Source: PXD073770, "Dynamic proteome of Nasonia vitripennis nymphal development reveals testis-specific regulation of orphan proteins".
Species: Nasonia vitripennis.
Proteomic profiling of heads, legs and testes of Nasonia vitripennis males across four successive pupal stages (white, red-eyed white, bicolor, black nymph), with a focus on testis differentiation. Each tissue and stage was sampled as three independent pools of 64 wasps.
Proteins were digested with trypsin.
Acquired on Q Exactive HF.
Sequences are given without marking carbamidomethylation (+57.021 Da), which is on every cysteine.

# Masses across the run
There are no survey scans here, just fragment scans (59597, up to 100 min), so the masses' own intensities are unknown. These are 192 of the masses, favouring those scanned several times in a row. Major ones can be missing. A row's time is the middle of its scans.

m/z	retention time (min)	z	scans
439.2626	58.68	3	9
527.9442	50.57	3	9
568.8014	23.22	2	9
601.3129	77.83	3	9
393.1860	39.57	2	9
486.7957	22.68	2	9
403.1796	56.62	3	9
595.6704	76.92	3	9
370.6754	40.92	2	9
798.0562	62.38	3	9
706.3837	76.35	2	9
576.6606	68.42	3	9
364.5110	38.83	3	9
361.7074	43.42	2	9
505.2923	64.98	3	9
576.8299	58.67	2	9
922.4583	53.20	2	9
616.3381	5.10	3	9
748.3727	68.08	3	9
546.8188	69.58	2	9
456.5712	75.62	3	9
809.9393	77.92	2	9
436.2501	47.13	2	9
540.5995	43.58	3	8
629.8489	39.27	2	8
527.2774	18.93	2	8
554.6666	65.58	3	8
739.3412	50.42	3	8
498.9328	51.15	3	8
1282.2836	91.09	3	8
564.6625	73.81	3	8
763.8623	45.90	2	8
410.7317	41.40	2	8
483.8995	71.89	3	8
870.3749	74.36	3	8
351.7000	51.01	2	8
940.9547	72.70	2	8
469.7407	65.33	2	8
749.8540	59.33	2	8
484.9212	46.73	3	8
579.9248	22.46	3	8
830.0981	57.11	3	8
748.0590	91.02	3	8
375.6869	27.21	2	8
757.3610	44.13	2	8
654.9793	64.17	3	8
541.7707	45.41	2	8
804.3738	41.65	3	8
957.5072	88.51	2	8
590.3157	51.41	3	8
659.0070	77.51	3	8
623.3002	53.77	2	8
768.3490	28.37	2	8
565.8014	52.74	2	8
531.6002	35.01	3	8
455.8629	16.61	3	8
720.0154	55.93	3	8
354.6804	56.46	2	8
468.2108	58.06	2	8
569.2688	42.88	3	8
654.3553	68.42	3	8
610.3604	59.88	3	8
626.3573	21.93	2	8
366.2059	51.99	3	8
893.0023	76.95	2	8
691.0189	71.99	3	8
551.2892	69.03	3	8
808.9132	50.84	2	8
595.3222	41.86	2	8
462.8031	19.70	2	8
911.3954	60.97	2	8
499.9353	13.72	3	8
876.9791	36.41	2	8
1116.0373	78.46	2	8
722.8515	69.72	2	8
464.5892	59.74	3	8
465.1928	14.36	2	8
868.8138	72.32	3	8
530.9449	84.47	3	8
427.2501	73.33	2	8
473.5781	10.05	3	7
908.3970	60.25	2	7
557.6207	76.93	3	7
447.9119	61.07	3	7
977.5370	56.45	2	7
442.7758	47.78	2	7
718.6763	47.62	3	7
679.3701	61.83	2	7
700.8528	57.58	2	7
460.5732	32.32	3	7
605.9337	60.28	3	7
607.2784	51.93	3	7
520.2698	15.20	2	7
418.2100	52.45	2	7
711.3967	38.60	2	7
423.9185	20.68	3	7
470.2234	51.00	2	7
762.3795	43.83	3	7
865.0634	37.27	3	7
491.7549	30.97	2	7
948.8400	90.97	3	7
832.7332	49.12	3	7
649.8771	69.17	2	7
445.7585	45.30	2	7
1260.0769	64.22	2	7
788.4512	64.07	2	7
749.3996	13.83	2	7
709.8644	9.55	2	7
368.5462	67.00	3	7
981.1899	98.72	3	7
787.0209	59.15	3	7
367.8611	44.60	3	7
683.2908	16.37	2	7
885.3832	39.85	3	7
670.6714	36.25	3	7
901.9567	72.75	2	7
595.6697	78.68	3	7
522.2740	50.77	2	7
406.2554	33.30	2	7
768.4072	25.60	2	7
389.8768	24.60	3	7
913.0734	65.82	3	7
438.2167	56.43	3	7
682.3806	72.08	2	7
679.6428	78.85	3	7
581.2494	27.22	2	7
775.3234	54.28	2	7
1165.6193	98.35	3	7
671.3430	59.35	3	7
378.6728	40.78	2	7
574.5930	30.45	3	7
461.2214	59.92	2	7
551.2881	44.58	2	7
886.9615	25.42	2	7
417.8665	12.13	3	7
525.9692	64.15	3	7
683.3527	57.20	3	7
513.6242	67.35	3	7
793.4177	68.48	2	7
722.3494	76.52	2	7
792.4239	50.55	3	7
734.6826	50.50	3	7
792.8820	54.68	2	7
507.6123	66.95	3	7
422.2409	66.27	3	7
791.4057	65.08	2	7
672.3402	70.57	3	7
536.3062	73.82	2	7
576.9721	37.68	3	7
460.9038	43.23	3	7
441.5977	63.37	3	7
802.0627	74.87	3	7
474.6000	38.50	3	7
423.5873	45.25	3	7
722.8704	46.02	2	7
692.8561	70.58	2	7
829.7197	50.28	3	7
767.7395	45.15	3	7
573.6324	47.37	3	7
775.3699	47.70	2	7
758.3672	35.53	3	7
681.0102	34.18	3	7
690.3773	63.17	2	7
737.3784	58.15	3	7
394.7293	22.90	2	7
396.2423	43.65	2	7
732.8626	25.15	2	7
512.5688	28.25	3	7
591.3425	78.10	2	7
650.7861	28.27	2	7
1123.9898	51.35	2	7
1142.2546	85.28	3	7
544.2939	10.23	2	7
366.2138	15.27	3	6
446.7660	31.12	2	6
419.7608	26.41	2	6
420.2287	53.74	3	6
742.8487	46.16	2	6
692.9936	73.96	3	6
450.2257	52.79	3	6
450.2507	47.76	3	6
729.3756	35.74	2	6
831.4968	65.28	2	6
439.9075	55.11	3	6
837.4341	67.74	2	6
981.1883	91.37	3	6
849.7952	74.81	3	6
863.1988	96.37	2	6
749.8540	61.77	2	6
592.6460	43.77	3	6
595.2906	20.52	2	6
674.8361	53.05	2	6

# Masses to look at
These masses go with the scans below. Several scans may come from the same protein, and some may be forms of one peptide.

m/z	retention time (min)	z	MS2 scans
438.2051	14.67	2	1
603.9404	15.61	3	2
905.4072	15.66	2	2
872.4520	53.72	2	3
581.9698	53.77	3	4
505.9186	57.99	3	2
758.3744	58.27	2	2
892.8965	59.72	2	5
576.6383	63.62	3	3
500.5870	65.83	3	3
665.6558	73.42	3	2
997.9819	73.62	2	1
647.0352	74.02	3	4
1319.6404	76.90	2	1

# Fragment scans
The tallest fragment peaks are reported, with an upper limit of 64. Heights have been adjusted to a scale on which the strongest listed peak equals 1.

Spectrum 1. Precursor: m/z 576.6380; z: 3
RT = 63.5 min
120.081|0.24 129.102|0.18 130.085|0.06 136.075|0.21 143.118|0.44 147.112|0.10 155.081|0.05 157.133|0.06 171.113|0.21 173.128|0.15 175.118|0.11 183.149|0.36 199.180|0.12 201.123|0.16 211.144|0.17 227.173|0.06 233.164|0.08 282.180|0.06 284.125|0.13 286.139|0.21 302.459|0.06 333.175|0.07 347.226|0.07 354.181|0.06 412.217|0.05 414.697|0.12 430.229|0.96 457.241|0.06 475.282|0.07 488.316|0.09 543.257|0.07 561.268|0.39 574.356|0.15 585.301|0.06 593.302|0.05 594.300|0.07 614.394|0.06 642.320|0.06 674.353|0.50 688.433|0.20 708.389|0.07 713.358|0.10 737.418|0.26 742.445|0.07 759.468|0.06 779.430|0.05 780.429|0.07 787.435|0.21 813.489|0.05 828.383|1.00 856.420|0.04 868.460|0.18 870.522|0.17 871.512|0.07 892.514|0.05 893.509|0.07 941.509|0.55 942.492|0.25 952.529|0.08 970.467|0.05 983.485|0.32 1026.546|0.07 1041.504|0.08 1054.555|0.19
Peaks accounted for:
- 147.112: y1
- 333.175: y3
- 430.229: y4
- 561.268: y5
- 674.353: y6
- 787.435: y7
- 585.301: b5
- 642.320: b6
- 713.358: b7
- 828.383: b8
- 414.697: b8^2+
- 1054.555: b10
- 129.102: y1-18
- 130.085: y1-17
- 412.217: y4-18
- 543.257: y5-18
- 157.133: a2
- 284.125: internal-PGE
Sequence: ALRDEGADLLIMPGEK
Match probability: 99%
Source protein: Transferrin (A0A7M7QMN1)

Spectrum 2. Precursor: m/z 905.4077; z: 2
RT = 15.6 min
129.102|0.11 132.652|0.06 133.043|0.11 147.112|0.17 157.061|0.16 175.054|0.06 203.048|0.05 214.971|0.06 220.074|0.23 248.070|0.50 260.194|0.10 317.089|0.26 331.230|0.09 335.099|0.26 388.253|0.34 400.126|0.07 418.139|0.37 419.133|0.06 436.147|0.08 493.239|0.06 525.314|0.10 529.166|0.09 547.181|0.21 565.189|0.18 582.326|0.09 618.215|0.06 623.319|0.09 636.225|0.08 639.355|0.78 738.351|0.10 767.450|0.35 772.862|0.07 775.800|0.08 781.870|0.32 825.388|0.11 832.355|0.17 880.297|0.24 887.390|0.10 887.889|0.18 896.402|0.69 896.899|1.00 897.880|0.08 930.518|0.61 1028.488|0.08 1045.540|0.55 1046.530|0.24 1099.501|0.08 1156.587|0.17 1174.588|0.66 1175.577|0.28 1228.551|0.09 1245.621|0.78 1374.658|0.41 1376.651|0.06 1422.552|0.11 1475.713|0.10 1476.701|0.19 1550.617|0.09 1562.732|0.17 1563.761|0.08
Peaks accounted for:
- 147.112: y1
- 260.194: y2
- 331.230: y3
- 388.253: y4
- 525.314: y5
- 582.326: y6
- 639.355: y7
- 767.450: y8
- 930.518: y9
- 1045.540: y10
- 1174.588: y11
- 1245.621: y12
- 623.319: y12^2+
- 1374.658: y13
- 1475.713: y14
- 738.351: y14^2+
- 1562.732: y15
- 781.870: y15^2+
- 825.388: y16^2+
- 248.070: b2
- 335.099: b3
- 436.147: b4
- 565.189: b5
- 636.225: b6
- 880.297: b8
- 1422.552: b13
- 1550.617: b15
- 775.800: b15^2+
- 832.355: b16^2+
- 129.102: y1-18
- 1156.587: y11-18
- 772.862: y15-18^2+
- 317.089: b3-18
- 418.139: b4-18
- 547.181: b5-18
- 618.215: b6-18
- 133.043: a1
- 220.074: a2
- 896.402: parent-18^2+
- 896.899: parent-17^2+
Sequence: CSSTEAEDYKGGHGALK
Match probability: 99%
Source protein: Transferrin (A0A7M7QMN1)

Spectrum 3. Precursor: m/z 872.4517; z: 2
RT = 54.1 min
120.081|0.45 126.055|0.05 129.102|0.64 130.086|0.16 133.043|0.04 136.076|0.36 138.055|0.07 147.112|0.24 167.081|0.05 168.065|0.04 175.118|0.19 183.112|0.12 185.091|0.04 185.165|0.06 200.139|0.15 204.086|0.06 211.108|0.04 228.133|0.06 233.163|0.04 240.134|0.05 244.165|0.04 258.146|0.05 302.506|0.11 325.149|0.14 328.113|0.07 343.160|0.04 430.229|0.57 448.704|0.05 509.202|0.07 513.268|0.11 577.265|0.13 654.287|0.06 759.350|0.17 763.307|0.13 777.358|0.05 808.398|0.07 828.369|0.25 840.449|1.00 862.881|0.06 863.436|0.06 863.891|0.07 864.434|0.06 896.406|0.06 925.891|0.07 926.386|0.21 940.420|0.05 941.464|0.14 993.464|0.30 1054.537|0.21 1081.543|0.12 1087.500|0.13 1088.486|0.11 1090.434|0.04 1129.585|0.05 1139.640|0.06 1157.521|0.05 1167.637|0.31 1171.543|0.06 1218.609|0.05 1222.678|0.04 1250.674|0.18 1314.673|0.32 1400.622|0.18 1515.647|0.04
Compared with scan 1, the neutral mass is about 16.00 Da heavier. Recurring here: scan 1's b8, b10, y1 and y4. Shifted by that mass: scan 1's y5 to 577.265.
Peaks accounted for:
- 147.112: y1
- 430.229: y4
- 577.265: y5
- 828.369: b8
- 941.464: b9
- 1054.537: b10
- 1167.637: b11
- 1314.673: b12
- 129.102: y1-18
- 130.086: y1-17
- 258.146: y2-18
- 513.268: y5-64
- 1250.674: b12-64
- 1139.640: a11
- 840.449: parent-64^2+
- 863.436: parent-18^2+
Sequence: ALRDEGADLLIM(ox)PGEK
Match probability: 90%
Source protein: Transferrin (A0A7M7QMN1)

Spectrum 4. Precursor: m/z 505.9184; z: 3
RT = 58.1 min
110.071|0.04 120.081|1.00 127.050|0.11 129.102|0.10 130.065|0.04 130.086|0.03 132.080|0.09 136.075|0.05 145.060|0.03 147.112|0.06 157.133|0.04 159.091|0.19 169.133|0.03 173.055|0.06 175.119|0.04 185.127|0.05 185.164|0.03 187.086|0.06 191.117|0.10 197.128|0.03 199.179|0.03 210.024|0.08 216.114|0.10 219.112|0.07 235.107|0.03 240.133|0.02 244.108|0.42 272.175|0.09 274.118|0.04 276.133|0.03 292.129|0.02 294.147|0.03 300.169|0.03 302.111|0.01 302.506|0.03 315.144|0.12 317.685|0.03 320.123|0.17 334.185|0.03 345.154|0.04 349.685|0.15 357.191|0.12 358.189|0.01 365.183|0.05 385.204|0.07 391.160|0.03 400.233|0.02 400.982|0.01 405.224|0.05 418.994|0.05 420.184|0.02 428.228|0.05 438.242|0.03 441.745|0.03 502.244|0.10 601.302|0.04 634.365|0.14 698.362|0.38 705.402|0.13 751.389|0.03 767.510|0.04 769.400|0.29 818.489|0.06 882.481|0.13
Peaks accounted for:
- 147.112: y1
- 294.147: y2
- 365.183: y3
- 502.244: y4
- 698.362: y6
- 349.685: y6^2+
- 769.400: y7
- 385.204: y7^2+
- 882.481: y8
- 441.745: y8^2+
- 173.055: b2
- 320.123: b3
- 391.160: b4
- 129.102: y1-18
- 130.086: y1-17
- 438.242: y4-64
- 634.365: y6-64
- 317.685: y6-64^2+
- 705.402: y7-64
- 818.489: y8-64
- 302.111: b3-18
- 145.060: a2
- 292.129: a3
- 157.133: internal-IA-28
- 169.133: internal-PV-28
- 185.127: internal-IA
- 191.117: internal-FA-28
- 197.128: internal-PV
- 216.114: internal-GW-28
- 219.112: internal-FA
- 244.108: internal-GW
- 272.175: internal-WI-28
- 276.133: internal-FAG
- 300.169: internal-WI
- 315.144: internal-AGW
- 334.185: internal-PVH
- 357.191: internal-GWI
- 405.224: internal-APVH
- 428.228: internal-AGWI
- 110.071: H immonium
- 120.081: F immonium
- 159.091: W immonium
Sequence: GDFAGWIAPVHAM(ox)K
Match probability: 99%
Source protein: Transferrin (A0A7M7QMN1)

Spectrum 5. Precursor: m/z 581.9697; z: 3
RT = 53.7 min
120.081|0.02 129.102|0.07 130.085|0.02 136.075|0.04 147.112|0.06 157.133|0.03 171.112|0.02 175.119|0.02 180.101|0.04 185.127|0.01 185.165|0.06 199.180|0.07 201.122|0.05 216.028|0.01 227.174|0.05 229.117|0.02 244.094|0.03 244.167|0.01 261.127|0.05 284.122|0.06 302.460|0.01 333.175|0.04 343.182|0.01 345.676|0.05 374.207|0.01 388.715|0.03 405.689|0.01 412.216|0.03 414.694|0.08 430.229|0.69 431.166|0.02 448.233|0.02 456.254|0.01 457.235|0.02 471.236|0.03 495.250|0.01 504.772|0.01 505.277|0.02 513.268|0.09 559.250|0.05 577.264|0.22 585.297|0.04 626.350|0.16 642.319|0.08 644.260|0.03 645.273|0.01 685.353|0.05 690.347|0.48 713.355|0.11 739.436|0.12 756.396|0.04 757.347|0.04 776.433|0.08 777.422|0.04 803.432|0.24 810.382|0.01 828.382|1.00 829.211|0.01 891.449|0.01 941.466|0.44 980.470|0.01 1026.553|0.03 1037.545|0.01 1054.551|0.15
Same neutral mass as scan 3, in a different charge state and at about the same time. Shared peaks include scan 3's b8, b9, b10, y1, y4 and y5.
Peaks accounted for:
- 147.112: y1
- 333.175: y3
- 430.229: y4
- 577.264: y5
- 690.347: y6
- 345.676: y6^2+
- 803.432: y7
- 185.127: b2
- 456.254: b4
- 585.297: b5
- 642.319: b6
- 713.355: b7
- 828.382: b8
- 414.694: b8^2+
- 941.466: b9
- 471.236: b9^2+
- 1054.551: b10
- 129.102: y1-18
- 130.085: y1-17
- 412.216: y4-18
- 513.268: y5-64
- 559.250: y5-18
- 626.350: y6-64
- 739.436: y7-64
- 405.689: b8-18^2+
- 157.133: a2
- 1026.553: a10
- 199.180: internal-LL-28
- 201.122: internal-DL-28
- 227.174: internal-LL
- 229.117: internal-DL
- 244.094: internal-GAD
- 261.127: internal-IM(ox)
- 284.122: internal-PGE
- 374.207: internal-LIM(ox)
Sequence: ALRDEGADLLIM(ox)PGEK
Match probability: 99%
Source protein: Transferrin (A0A7M7QMN1)

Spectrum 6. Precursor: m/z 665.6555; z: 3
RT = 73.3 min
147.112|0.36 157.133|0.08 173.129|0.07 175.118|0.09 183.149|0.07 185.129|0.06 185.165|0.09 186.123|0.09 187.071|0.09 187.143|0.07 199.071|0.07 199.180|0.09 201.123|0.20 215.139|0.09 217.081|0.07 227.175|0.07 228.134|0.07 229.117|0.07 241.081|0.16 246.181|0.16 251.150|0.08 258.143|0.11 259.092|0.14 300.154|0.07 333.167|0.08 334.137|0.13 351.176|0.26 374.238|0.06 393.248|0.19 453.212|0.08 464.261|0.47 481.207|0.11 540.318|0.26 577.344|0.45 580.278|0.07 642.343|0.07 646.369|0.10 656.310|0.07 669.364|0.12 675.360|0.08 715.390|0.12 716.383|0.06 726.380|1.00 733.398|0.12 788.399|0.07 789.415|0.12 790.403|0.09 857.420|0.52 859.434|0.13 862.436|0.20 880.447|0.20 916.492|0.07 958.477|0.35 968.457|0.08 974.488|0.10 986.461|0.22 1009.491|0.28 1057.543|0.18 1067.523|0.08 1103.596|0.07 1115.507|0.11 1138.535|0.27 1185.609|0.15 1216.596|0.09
Peaks accounted for:
- 147.112: y1
- 246.181: y2
- 393.248: y3
- 540.318: y4
- 669.364: y5
- 726.380: y6
- 857.420: y7
- 986.461: y8
- 1115.507: y9
- 351.176: b3
- 464.261: b4
- 577.344: b5
- 880.447: b8
- 1009.491: b9
- 1138.535: b10
- 968.457: y8-18
- 333.167: b3-18
- 646.369: b6-18
- 733.398: b7-18
- 862.436: b8-18
- 186.123: a2
- 173.129: internal-IS-28
- 187.071: internal-GE
- 199.071: internal-SE-18
- 199.180: internal-LI-28
- 201.123: internal-IS
- 217.081: internal-SE
- 227.175: internal-LI
- 241.081: internal-EE-18
- 251.150: internal-HL
- 259.092: internal-EE
- 334.137: internal-GEF
- 481.207: internal-GEFF
Sequence: NVHLISSEEEMGEFFVK
Match probability: 99%
Source protein: Transferrin (A0A7M7QMN1)

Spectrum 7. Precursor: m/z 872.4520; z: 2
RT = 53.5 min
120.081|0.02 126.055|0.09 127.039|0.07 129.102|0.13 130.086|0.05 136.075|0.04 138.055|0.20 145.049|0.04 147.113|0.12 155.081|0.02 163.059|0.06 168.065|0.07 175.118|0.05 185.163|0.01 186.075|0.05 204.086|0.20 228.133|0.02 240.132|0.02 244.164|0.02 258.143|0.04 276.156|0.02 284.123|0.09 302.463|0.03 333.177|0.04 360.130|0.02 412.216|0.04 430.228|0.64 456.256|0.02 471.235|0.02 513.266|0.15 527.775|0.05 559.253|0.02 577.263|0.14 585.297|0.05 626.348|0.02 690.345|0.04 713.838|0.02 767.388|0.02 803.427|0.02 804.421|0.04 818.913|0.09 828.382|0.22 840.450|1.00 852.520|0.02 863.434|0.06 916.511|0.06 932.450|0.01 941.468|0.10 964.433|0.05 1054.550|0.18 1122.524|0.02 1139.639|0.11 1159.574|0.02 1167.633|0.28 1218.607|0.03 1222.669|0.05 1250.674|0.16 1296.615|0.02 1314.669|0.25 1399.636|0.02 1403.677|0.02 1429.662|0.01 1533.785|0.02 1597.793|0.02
The same precursor as scan 3. Recurring here: scan 3's b8, b9, b10, b11, b12, y1, y4 and y5.
Peaks accounted for:
- 147.113: y1
- 276.156: y2
- 333.177: y3
- 430.228: y4
- 577.263: y5
- 690.345: y6
- 803.427: y7
- 916.511: y8
- 1403.677: y13
- 456.256: b4
- 585.297: b5
- 828.382: b8
- 941.468: b9
- 471.235: b9^2+
- 1054.550: b10
- 527.775: b10^2+
- 1167.633: b11
- 1314.669: b12
- 1597.793: b15
- 129.102: y1-18
- 130.086: y1-17
- 258.143: y2-18
- 412.216: y4-18
- 513.266: y5-64
- 559.253: y5-18
- 626.348: y6-64
- 852.520: y8-64
- 1250.674: b12-64
- 1533.785: b15-64
- 1139.639: a11
- 840.450: parent-64^2+
- 863.434: parent-18^2+
- 155.081: internal-PG
- 284.123: internal-PGE
Sequence: ALRDEGADLLIM(ox)PGEK
Match probability: 99%
Source protein: Transferrin (A0A7M7QMN1)

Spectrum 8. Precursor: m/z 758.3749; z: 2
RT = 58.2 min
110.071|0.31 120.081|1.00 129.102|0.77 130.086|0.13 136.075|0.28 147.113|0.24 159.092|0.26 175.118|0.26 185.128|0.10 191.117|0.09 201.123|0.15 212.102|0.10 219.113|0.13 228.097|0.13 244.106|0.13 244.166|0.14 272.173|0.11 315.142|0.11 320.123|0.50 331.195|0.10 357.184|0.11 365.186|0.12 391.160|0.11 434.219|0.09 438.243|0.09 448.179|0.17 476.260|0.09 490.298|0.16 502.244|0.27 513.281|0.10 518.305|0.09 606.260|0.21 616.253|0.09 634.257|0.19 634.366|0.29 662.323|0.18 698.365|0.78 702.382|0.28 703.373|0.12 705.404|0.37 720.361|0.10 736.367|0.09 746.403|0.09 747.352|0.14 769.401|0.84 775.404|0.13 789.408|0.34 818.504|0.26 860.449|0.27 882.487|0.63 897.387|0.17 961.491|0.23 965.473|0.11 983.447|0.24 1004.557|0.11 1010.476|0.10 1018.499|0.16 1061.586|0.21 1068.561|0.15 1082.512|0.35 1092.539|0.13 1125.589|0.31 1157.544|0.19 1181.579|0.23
The same neutral mass as scan 4, at another charge and at about the same time. Shared peaks include that scan's b3, b4, y1, y3, y4, y6, y7 and y8.
Peaks accounted for:
- 147.113: y1
- 365.186: y3
- 502.244: y4
- 698.365: y6
- 769.401: y7
- 882.487: y8
- 1068.561: y9
- 1125.589: y10
- 320.123: b3
- 391.160: b4
- 448.179: b5
- 634.257: b6
- 747.352: b7
- 129.102: y1-18
- 130.086: y1-17
- 438.243: y4-64
- 634.366: y6-64
- 705.404: y7-64
- 1061.586: y10-64
- 616.253: b6-18
- 185.128: internal-IA
- 191.117: internal-FA-28
- 219.113: internal-FA
- 244.106: internal-GW
- 315.142: internal-AGW
- 110.071: H immonium
- 120.081: F immonium
- 159.092: W immonium
Sequence: GDFAGWIAPVHAM(ox)K
Match probability: 99%
Source protein: Transferrin (A0A7M7QMN1)

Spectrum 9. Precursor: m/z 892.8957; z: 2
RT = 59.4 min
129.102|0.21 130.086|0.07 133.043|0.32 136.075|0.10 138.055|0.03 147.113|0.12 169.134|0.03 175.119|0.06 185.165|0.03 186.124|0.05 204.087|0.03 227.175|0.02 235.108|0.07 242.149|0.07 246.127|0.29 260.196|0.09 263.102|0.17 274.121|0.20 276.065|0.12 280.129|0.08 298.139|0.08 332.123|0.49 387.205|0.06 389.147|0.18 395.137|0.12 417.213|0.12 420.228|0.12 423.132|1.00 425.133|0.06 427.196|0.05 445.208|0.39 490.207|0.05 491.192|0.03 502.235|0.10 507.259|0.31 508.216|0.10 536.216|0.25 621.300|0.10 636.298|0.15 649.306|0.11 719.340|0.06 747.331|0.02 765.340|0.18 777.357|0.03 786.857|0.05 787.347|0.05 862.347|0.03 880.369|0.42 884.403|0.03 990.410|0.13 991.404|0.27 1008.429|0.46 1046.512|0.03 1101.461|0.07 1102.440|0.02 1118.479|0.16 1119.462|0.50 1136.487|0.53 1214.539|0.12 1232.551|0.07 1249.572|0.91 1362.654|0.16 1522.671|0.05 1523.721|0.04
Peaks accounted for:
- 147.113: y1
- 260.196: y2
- 420.228: y3
- 507.259: y4
- 636.298: y5
- 765.340: y6
- 880.369: y7
- 1008.429: y8
- 1136.487: y9
- 1249.572: y10
- 1362.654: y11
- 1522.671: y12
- 263.102: b2
- 423.132: b3
- 536.216: b4
- 649.306: b5
- 777.357: b6
- 129.102: y1-18
- 130.086: y1-17
- 747.331: y6-18
- 990.410: y8-18
- 991.404: y8-17
- 1118.479: y9-18
- 1119.462: y9-17
- 1232.551: y10-17
- 235.108: a2
- 395.137: a3
- 227.175: internal-IL
- 242.149: internal-LQ
- 246.127: internal-CI-28
- 274.121: internal-CI
- 276.065: internal-DC
- 387.205: internal-CIL
- 389.147: internal-DCI
- 502.235: internal-DCIL
- 133.043: C(cam) immonium
Sequence: FDCILQQDEESCLK
Match probability: 99%
Source protein: Transferrin (A0A7M7QMN1)

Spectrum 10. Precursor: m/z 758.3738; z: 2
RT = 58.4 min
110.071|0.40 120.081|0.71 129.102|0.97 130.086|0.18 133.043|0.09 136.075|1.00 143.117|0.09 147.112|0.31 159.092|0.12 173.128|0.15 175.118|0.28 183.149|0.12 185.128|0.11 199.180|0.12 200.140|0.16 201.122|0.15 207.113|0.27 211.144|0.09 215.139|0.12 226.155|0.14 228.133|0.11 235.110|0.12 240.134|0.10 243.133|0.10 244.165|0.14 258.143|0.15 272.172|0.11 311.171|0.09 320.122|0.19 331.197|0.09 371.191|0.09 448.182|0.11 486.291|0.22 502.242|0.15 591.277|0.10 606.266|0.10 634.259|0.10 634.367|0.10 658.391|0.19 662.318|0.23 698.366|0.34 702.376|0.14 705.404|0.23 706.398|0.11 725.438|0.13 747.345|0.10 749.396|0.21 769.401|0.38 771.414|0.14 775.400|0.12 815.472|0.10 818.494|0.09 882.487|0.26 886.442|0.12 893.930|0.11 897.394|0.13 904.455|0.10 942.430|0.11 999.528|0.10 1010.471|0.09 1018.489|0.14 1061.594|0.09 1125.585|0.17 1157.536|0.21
The same neutral mass as scan 4, in a different charge state and at about the same time. Recurring here: scan 4's b3, y1, y4, y6, y7 and y8.
Peaks accounted for:
- 147.112: y1
- 502.242: y4
- 698.366: y6
- 769.401: y7
- 882.487: y8
- 1125.585: y10
- 320.122: b3
- 448.182: b5
- 634.259: b6
- 747.345: b7
- 129.102: y1-18
- 130.086: y1-17
- 634.367: y6-64
- 705.404: y7-64
- 1061.594: y10-64
- 606.266: a6
- 110.071: H immonium
- 120.081: F immonium
- 159.092: W immonium
Sequence: GDFAGWIAPVHAM(ox)K
Match probability: 99%
Source protein: Transferrin (A0A7M7QMN1)

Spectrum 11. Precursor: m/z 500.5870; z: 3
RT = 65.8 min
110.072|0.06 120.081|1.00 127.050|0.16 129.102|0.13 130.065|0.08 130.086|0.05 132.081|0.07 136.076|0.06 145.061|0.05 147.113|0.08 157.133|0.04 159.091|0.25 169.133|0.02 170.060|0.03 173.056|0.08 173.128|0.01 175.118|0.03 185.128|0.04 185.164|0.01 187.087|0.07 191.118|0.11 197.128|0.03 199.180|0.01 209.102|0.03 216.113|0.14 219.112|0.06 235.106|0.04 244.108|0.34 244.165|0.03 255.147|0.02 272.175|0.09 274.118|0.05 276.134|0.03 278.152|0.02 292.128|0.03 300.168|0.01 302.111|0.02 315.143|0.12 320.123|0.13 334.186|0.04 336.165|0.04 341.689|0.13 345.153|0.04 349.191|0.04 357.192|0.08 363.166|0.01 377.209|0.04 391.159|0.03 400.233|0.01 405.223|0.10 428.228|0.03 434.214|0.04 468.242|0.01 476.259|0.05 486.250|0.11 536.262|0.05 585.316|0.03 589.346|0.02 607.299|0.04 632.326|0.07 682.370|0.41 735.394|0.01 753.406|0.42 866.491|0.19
Against scan 10, the neutral mass is about 15.99 Da lighter. The peaks in common include that scan's b3 and y1. Moved by the same mass: that scan's y4 to 486.250, y6 to 682.370, y7 to 753.406, y8 to 866.491.
Peaks accounted for:
- 147.113: y1
- 278.152: y2
- 349.191: y3
- 486.250: y4
- 585.316: y5
- 682.370: y6
- 341.689: y6^2+
- 753.406: y7
- 377.209: y7^2+
- 866.491: y8
- 173.056: b2
- 320.123: b3
- 391.159: b4
- 129.102: y1-18
- 130.086: y1-17
- 468.242: y4-18
- 302.111: b3-18
- 145.061: a2
- 292.128: a3
- 363.166: a4
- 157.133: internal-IA-28
- 169.133: internal-PV-28
- 185.128: internal-IA
- 191.118: internal-FA-28
- 197.128: internal-PV
- 209.102: internal-HA
- 216.113: internal-GW-28
- 219.112: internal-FA
- 244.108: internal-GW
- 272.175: internal-WI-28
- 276.134: internal-FAG
- 300.168: internal-WI
- 315.143: internal-AGW
- 334.186: internal-PVH
- 357.192: internal-GWI
- 405.223: internal-APVH
- 428.228: internal-AGWI
- 536.262: internal-PVHAM
- 110.072: H immonium
- 120.081: F immonium
- 159.091: W immonium
Sequence: GDFAGWIAPVHAMK
Match probability: 99%
Source protein: Transferrin (A0A7M7QMN1)

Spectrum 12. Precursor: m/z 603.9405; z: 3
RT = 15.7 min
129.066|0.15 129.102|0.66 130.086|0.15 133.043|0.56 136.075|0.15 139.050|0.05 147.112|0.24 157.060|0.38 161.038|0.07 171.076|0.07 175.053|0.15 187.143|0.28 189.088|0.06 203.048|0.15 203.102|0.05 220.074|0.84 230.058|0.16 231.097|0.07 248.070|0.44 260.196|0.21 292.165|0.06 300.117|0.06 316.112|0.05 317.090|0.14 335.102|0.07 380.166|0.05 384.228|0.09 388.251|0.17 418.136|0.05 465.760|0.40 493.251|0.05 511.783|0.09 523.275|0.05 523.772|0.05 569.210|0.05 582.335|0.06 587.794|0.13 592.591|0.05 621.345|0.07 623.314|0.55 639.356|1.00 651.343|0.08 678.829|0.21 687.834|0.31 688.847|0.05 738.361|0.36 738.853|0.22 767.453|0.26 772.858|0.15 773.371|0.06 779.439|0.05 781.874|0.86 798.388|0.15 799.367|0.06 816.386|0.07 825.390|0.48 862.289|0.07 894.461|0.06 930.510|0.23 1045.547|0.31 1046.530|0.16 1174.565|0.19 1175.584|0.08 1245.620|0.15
Same neutral mass as scan 2, in a different charge state and at about the same time. Shared peaks include that scan's y8, y9, y10, y12, y12^2+, y14^2+, y15^2+ and y16^2+.
Peaks accounted for:
- 147.112: y1
- 260.196: y2
- 388.251: y4
- 582.335: y6
- 639.356: y7
- 767.453: y8
- 384.228: y8^2+
- 930.510: y9
- 465.760: y9^2+
- 1045.547: y10
- 523.275: y10^2+
- 587.794: y11^2+
- 1245.620: y12
- 623.314: y12^2+
- 687.834: y13^2+
- 738.361: y14^2+
- 781.874: y15^2+
- 825.390: y16^2+
- 248.070: b2
- 335.102: b3
- 129.102: y1-18
- 130.086: y1-17
- 678.829: y13-18^2+
- 816.386: y16-18^2+
- 230.058: b2-18
- 317.090: b3-18
- 418.136: b4-18
- 862.289: b8-18
- 133.043: a1
- 220.074: a2
- 129.066: internal-GA
- 171.076: internal-ST-18
- 189.088: internal-ST
- 203.102: internal-TE-28
- 231.097: internal-TE
- 292.165: internal-YK
- 316.112: internal-AED
- 136.075: Y immonium
- 523.772: y10^2+ iso1
Sequence: CSSTEAEDYKGGHGALK
Match probability: 99%
Source protein: Transferrin (A0A7M7QMN1)

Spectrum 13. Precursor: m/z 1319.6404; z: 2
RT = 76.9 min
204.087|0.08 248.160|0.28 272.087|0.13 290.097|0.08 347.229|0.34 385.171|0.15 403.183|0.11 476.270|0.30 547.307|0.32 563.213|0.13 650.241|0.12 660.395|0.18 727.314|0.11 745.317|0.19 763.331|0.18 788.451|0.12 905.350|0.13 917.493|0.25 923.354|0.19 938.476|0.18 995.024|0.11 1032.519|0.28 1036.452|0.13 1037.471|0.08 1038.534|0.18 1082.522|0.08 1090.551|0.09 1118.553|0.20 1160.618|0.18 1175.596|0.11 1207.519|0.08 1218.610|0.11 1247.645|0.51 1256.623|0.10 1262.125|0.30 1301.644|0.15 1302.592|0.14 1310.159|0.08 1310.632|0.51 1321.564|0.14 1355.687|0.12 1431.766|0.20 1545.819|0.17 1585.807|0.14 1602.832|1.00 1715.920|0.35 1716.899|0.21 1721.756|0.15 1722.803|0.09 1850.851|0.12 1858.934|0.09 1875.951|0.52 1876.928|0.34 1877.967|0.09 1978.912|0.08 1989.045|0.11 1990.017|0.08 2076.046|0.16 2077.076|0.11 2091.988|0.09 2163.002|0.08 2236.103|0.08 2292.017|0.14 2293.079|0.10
Peaks accounted for:
- 248.160: y2
- 347.229: y3
- 476.270: y4
- 547.307: y5
- 660.395: y6
- 788.451: y7
- 917.493: y8
- 1032.519: y9
- 1160.618: y10
- 1247.645: y11
- 1431.766: y13
- 1545.819: y14
- 1602.832: y15
- 1715.920: y16
- 1875.951: y17
- 938.476: y17^2+
- 1989.045: y18
- 995.024: y18^2+
- 2076.046: y19
- 1038.534: y19^2+
- 2236.103: y20
- 1118.553: y20^2+
- 1218.610: y22^2+
- 1262.125: y23^2+
- 290.097: b3
- 403.183: b4
- 563.213: b5
- 650.241: b6
- 763.331: b7
- 923.354: b8
- 1036.452: b9
- 1207.519: b11
- 1850.851: b17
- 1978.912: b18
- 2091.988: b19
- 2163.002: b20
- 2292.017: b21
- 1301.644: y12-17
- 1585.807: y15-17
- 1858.934: y17-17
- 272.087: b3-18
- 385.171: b4-18
- 745.317: b7-18
- 905.350: b8-18
- 1302.592: b12-18
- 1037.471: b19-18^2+
- 1310.632: parent-18^2+
Sequence: DSSLCSLCIGNLASKDEQLAEVTK
Match probability: 99%
Source protein: Transferrin (A0A7M7QMN1)

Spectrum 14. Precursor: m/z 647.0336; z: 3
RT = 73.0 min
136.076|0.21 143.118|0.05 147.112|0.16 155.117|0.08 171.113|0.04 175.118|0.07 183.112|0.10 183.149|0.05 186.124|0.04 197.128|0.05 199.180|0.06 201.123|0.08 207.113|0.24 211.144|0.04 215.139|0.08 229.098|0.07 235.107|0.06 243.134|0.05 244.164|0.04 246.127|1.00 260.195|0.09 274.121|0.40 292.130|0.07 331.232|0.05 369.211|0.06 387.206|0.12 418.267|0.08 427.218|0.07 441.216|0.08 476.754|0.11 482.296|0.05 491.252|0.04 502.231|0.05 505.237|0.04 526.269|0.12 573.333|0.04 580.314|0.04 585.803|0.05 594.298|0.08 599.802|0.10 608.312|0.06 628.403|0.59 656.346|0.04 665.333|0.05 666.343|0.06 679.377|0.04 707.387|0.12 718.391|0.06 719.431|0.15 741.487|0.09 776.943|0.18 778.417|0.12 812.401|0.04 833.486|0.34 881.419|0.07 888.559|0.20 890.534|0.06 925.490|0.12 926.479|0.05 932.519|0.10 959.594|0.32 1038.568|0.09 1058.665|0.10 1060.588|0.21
Peaks accounted for:
- 147.112: y1
- 260.195: y2
- 331.232: y3
- 418.267: y4
- 628.403: y6
- 741.487: y7
- 888.559: y8
- 959.594: y9
- 1058.665: y10
- 719.431: y14^2+
- 776.943: y15^2+
- 833.486: y16^2+
- 274.121: b2
- 387.206: b3
- 502.231: b4
- 881.419: b8
- 441.216: b8^2+
- 526.269: b10^2+
- 599.802: b11^2+
- 656.346: b12^2+
- 201.123: y4-17^2+
- 246.127: a2
- 143.118: internal-VA-28
- 171.113: internal-VA
- 183.149: internal-IP-28
- 186.124: internal-GK
- 211.144: internal-IP
- 369.211: internal-PLSA
- 482.296: internal-PLSAL
Sequence: CLLDGKGHVAFIPLSALK
Match probability: 99%
Source protein: Transferrin (A0A7M7QMN1)

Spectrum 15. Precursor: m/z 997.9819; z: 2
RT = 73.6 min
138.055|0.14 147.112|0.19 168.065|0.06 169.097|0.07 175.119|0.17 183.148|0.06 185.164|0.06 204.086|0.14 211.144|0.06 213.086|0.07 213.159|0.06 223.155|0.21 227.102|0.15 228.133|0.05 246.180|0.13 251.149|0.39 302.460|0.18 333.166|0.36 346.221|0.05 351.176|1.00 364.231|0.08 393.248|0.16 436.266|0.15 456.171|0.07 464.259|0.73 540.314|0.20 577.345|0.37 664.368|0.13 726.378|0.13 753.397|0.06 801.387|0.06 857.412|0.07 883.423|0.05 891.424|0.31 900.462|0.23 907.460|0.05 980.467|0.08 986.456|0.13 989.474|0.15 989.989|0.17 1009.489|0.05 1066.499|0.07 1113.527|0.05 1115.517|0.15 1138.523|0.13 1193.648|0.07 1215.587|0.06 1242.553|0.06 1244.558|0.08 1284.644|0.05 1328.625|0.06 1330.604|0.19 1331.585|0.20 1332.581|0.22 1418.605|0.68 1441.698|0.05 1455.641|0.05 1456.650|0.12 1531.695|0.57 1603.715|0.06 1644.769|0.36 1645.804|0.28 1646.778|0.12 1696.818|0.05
The same neutral mass as scan 6, at another charge and at about the same time. Shared peaks include that scan's y1, y2, y3, y4, y6, y7, y8 and y9.
Peaks accounted for:
- 147.112: y1
- 246.180: y2
- 393.248: y3
- 540.314: y4
- 726.378: y6
- 857.412: y7
- 986.456: y8
- 1115.517: y9
- 1244.558: y10
- 1331.585: y11
- 1418.605: y12
- 1531.695: y13
- 1644.769: y14
- 891.424: y15^2+
- 351.176: b3
- 464.259: b4
- 577.345: b5
- 664.368: b6
- 1009.489: b9
- 1138.523: b10
- 1455.641: b13
- 333.166: b3-18
- 436.266: a4
- 989.474: parent-17^2+
- 223.155: internal-HL-28
- 251.149: internal-HL
- 364.231: internal-HLI
- 1332.581: y11 iso1
Sequence: NVHLISSEEEMGEFFVK
Match probability: 99%
Source protein: Transferrin (A0A7M7QMN1)

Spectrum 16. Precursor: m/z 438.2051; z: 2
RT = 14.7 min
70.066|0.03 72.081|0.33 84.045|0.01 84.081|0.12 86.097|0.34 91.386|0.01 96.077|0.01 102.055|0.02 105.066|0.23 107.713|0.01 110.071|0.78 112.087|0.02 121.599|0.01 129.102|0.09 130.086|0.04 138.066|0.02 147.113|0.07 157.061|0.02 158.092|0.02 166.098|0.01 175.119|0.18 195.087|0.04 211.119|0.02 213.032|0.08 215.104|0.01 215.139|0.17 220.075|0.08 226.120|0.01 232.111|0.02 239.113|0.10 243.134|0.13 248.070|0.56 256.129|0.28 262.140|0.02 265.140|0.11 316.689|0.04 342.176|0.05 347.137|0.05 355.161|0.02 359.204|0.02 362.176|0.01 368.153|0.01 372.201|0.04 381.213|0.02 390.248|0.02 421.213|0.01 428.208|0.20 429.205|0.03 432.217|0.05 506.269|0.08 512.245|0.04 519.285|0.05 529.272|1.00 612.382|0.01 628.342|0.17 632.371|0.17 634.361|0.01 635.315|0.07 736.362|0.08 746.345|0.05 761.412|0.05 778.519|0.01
Peaks accounted for:
- 175.119: y1
- 432.217: y4
- 529.272: y5
- 265.140: y5^2+
- 628.342: y6
- 248.070: b2
- 347.137: b3
- 158.092: y1-17
- 512.245: y5-17
- 220.075: a2
- 226.120: internal-PGA
- 355.161: internal-PGAE
- 70.066: P immonium
- 72.081: V immonium
- 84.045: E-18 immonium
- 102.055: E immonium
- 112.087: R-17 immonium
Sequence: SCVPGAER
Match probability: 95%
Source protein: Transferrin (A0A7M7QMN1)
Looks chimeric with: HTEFPSR, charge 2, m/z 437.21; its peaks: b2 239.113, y3 359.204, y4 506.269, y5 635.315, y6 736.362

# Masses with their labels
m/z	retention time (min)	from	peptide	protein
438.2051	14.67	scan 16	SCVPGAER	Transferrin (A0A7M7QMN1)
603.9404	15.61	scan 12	CSSTEAEDYKGGHGALK	Transferrin (A0A7M7QMN1)
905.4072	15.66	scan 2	CSSTEAEDYKGGHGALK	Transferrin (A0A7M7QMN1)
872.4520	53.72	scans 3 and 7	ALRDEGADLLIM(ox)PGEK	Transferrin (A0A7M7QMN1)
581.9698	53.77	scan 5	ALRDEGADLLIM(ox)PGEK	Transferrin (A0A7M7QMN1)
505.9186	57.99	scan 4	GDFAGWIAPVHAM(ox)K	Transferrin (A0A7M7QMN1)
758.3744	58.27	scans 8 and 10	GDFAGWIAPVHAM(ox)K	Transferrin (A0A7M7QMN1)
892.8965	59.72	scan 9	FDCILQQDEESCLK	Transferrin (A0A7M7QMN1)
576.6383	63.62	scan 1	ALRDEGADLLIMPGEK	Transferrin (A0A7M7QMN1)
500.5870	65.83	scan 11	GDFAGWIAPVHAMK	Transferrin (A0A7M7QMN1)
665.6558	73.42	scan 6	NVHLISSEEEMGEFFVK	Transferrin (A0A7M7QMN1)
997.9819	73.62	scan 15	NVHLISSEEEMGEFFVK	Transferrin (A0A7M7QMN1)
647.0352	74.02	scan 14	CLLDGKGHVAFIPLSALK	Transferrin (A0A7M7QMN1)
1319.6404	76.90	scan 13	DSSLCSLCIGNLASKDEQLAEVTK	Transferrin (A0A7M7QMN1)

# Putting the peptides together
- Scans 1, 2, 3, 4, 5, 6, 7, 8, 9, 10, 11, 12, 13, 14, 15 and 16: 8 peptides of Transferrin (A0A7M7QMN1). These scans cover residues 426-455 and 513-610 of its 724 residues.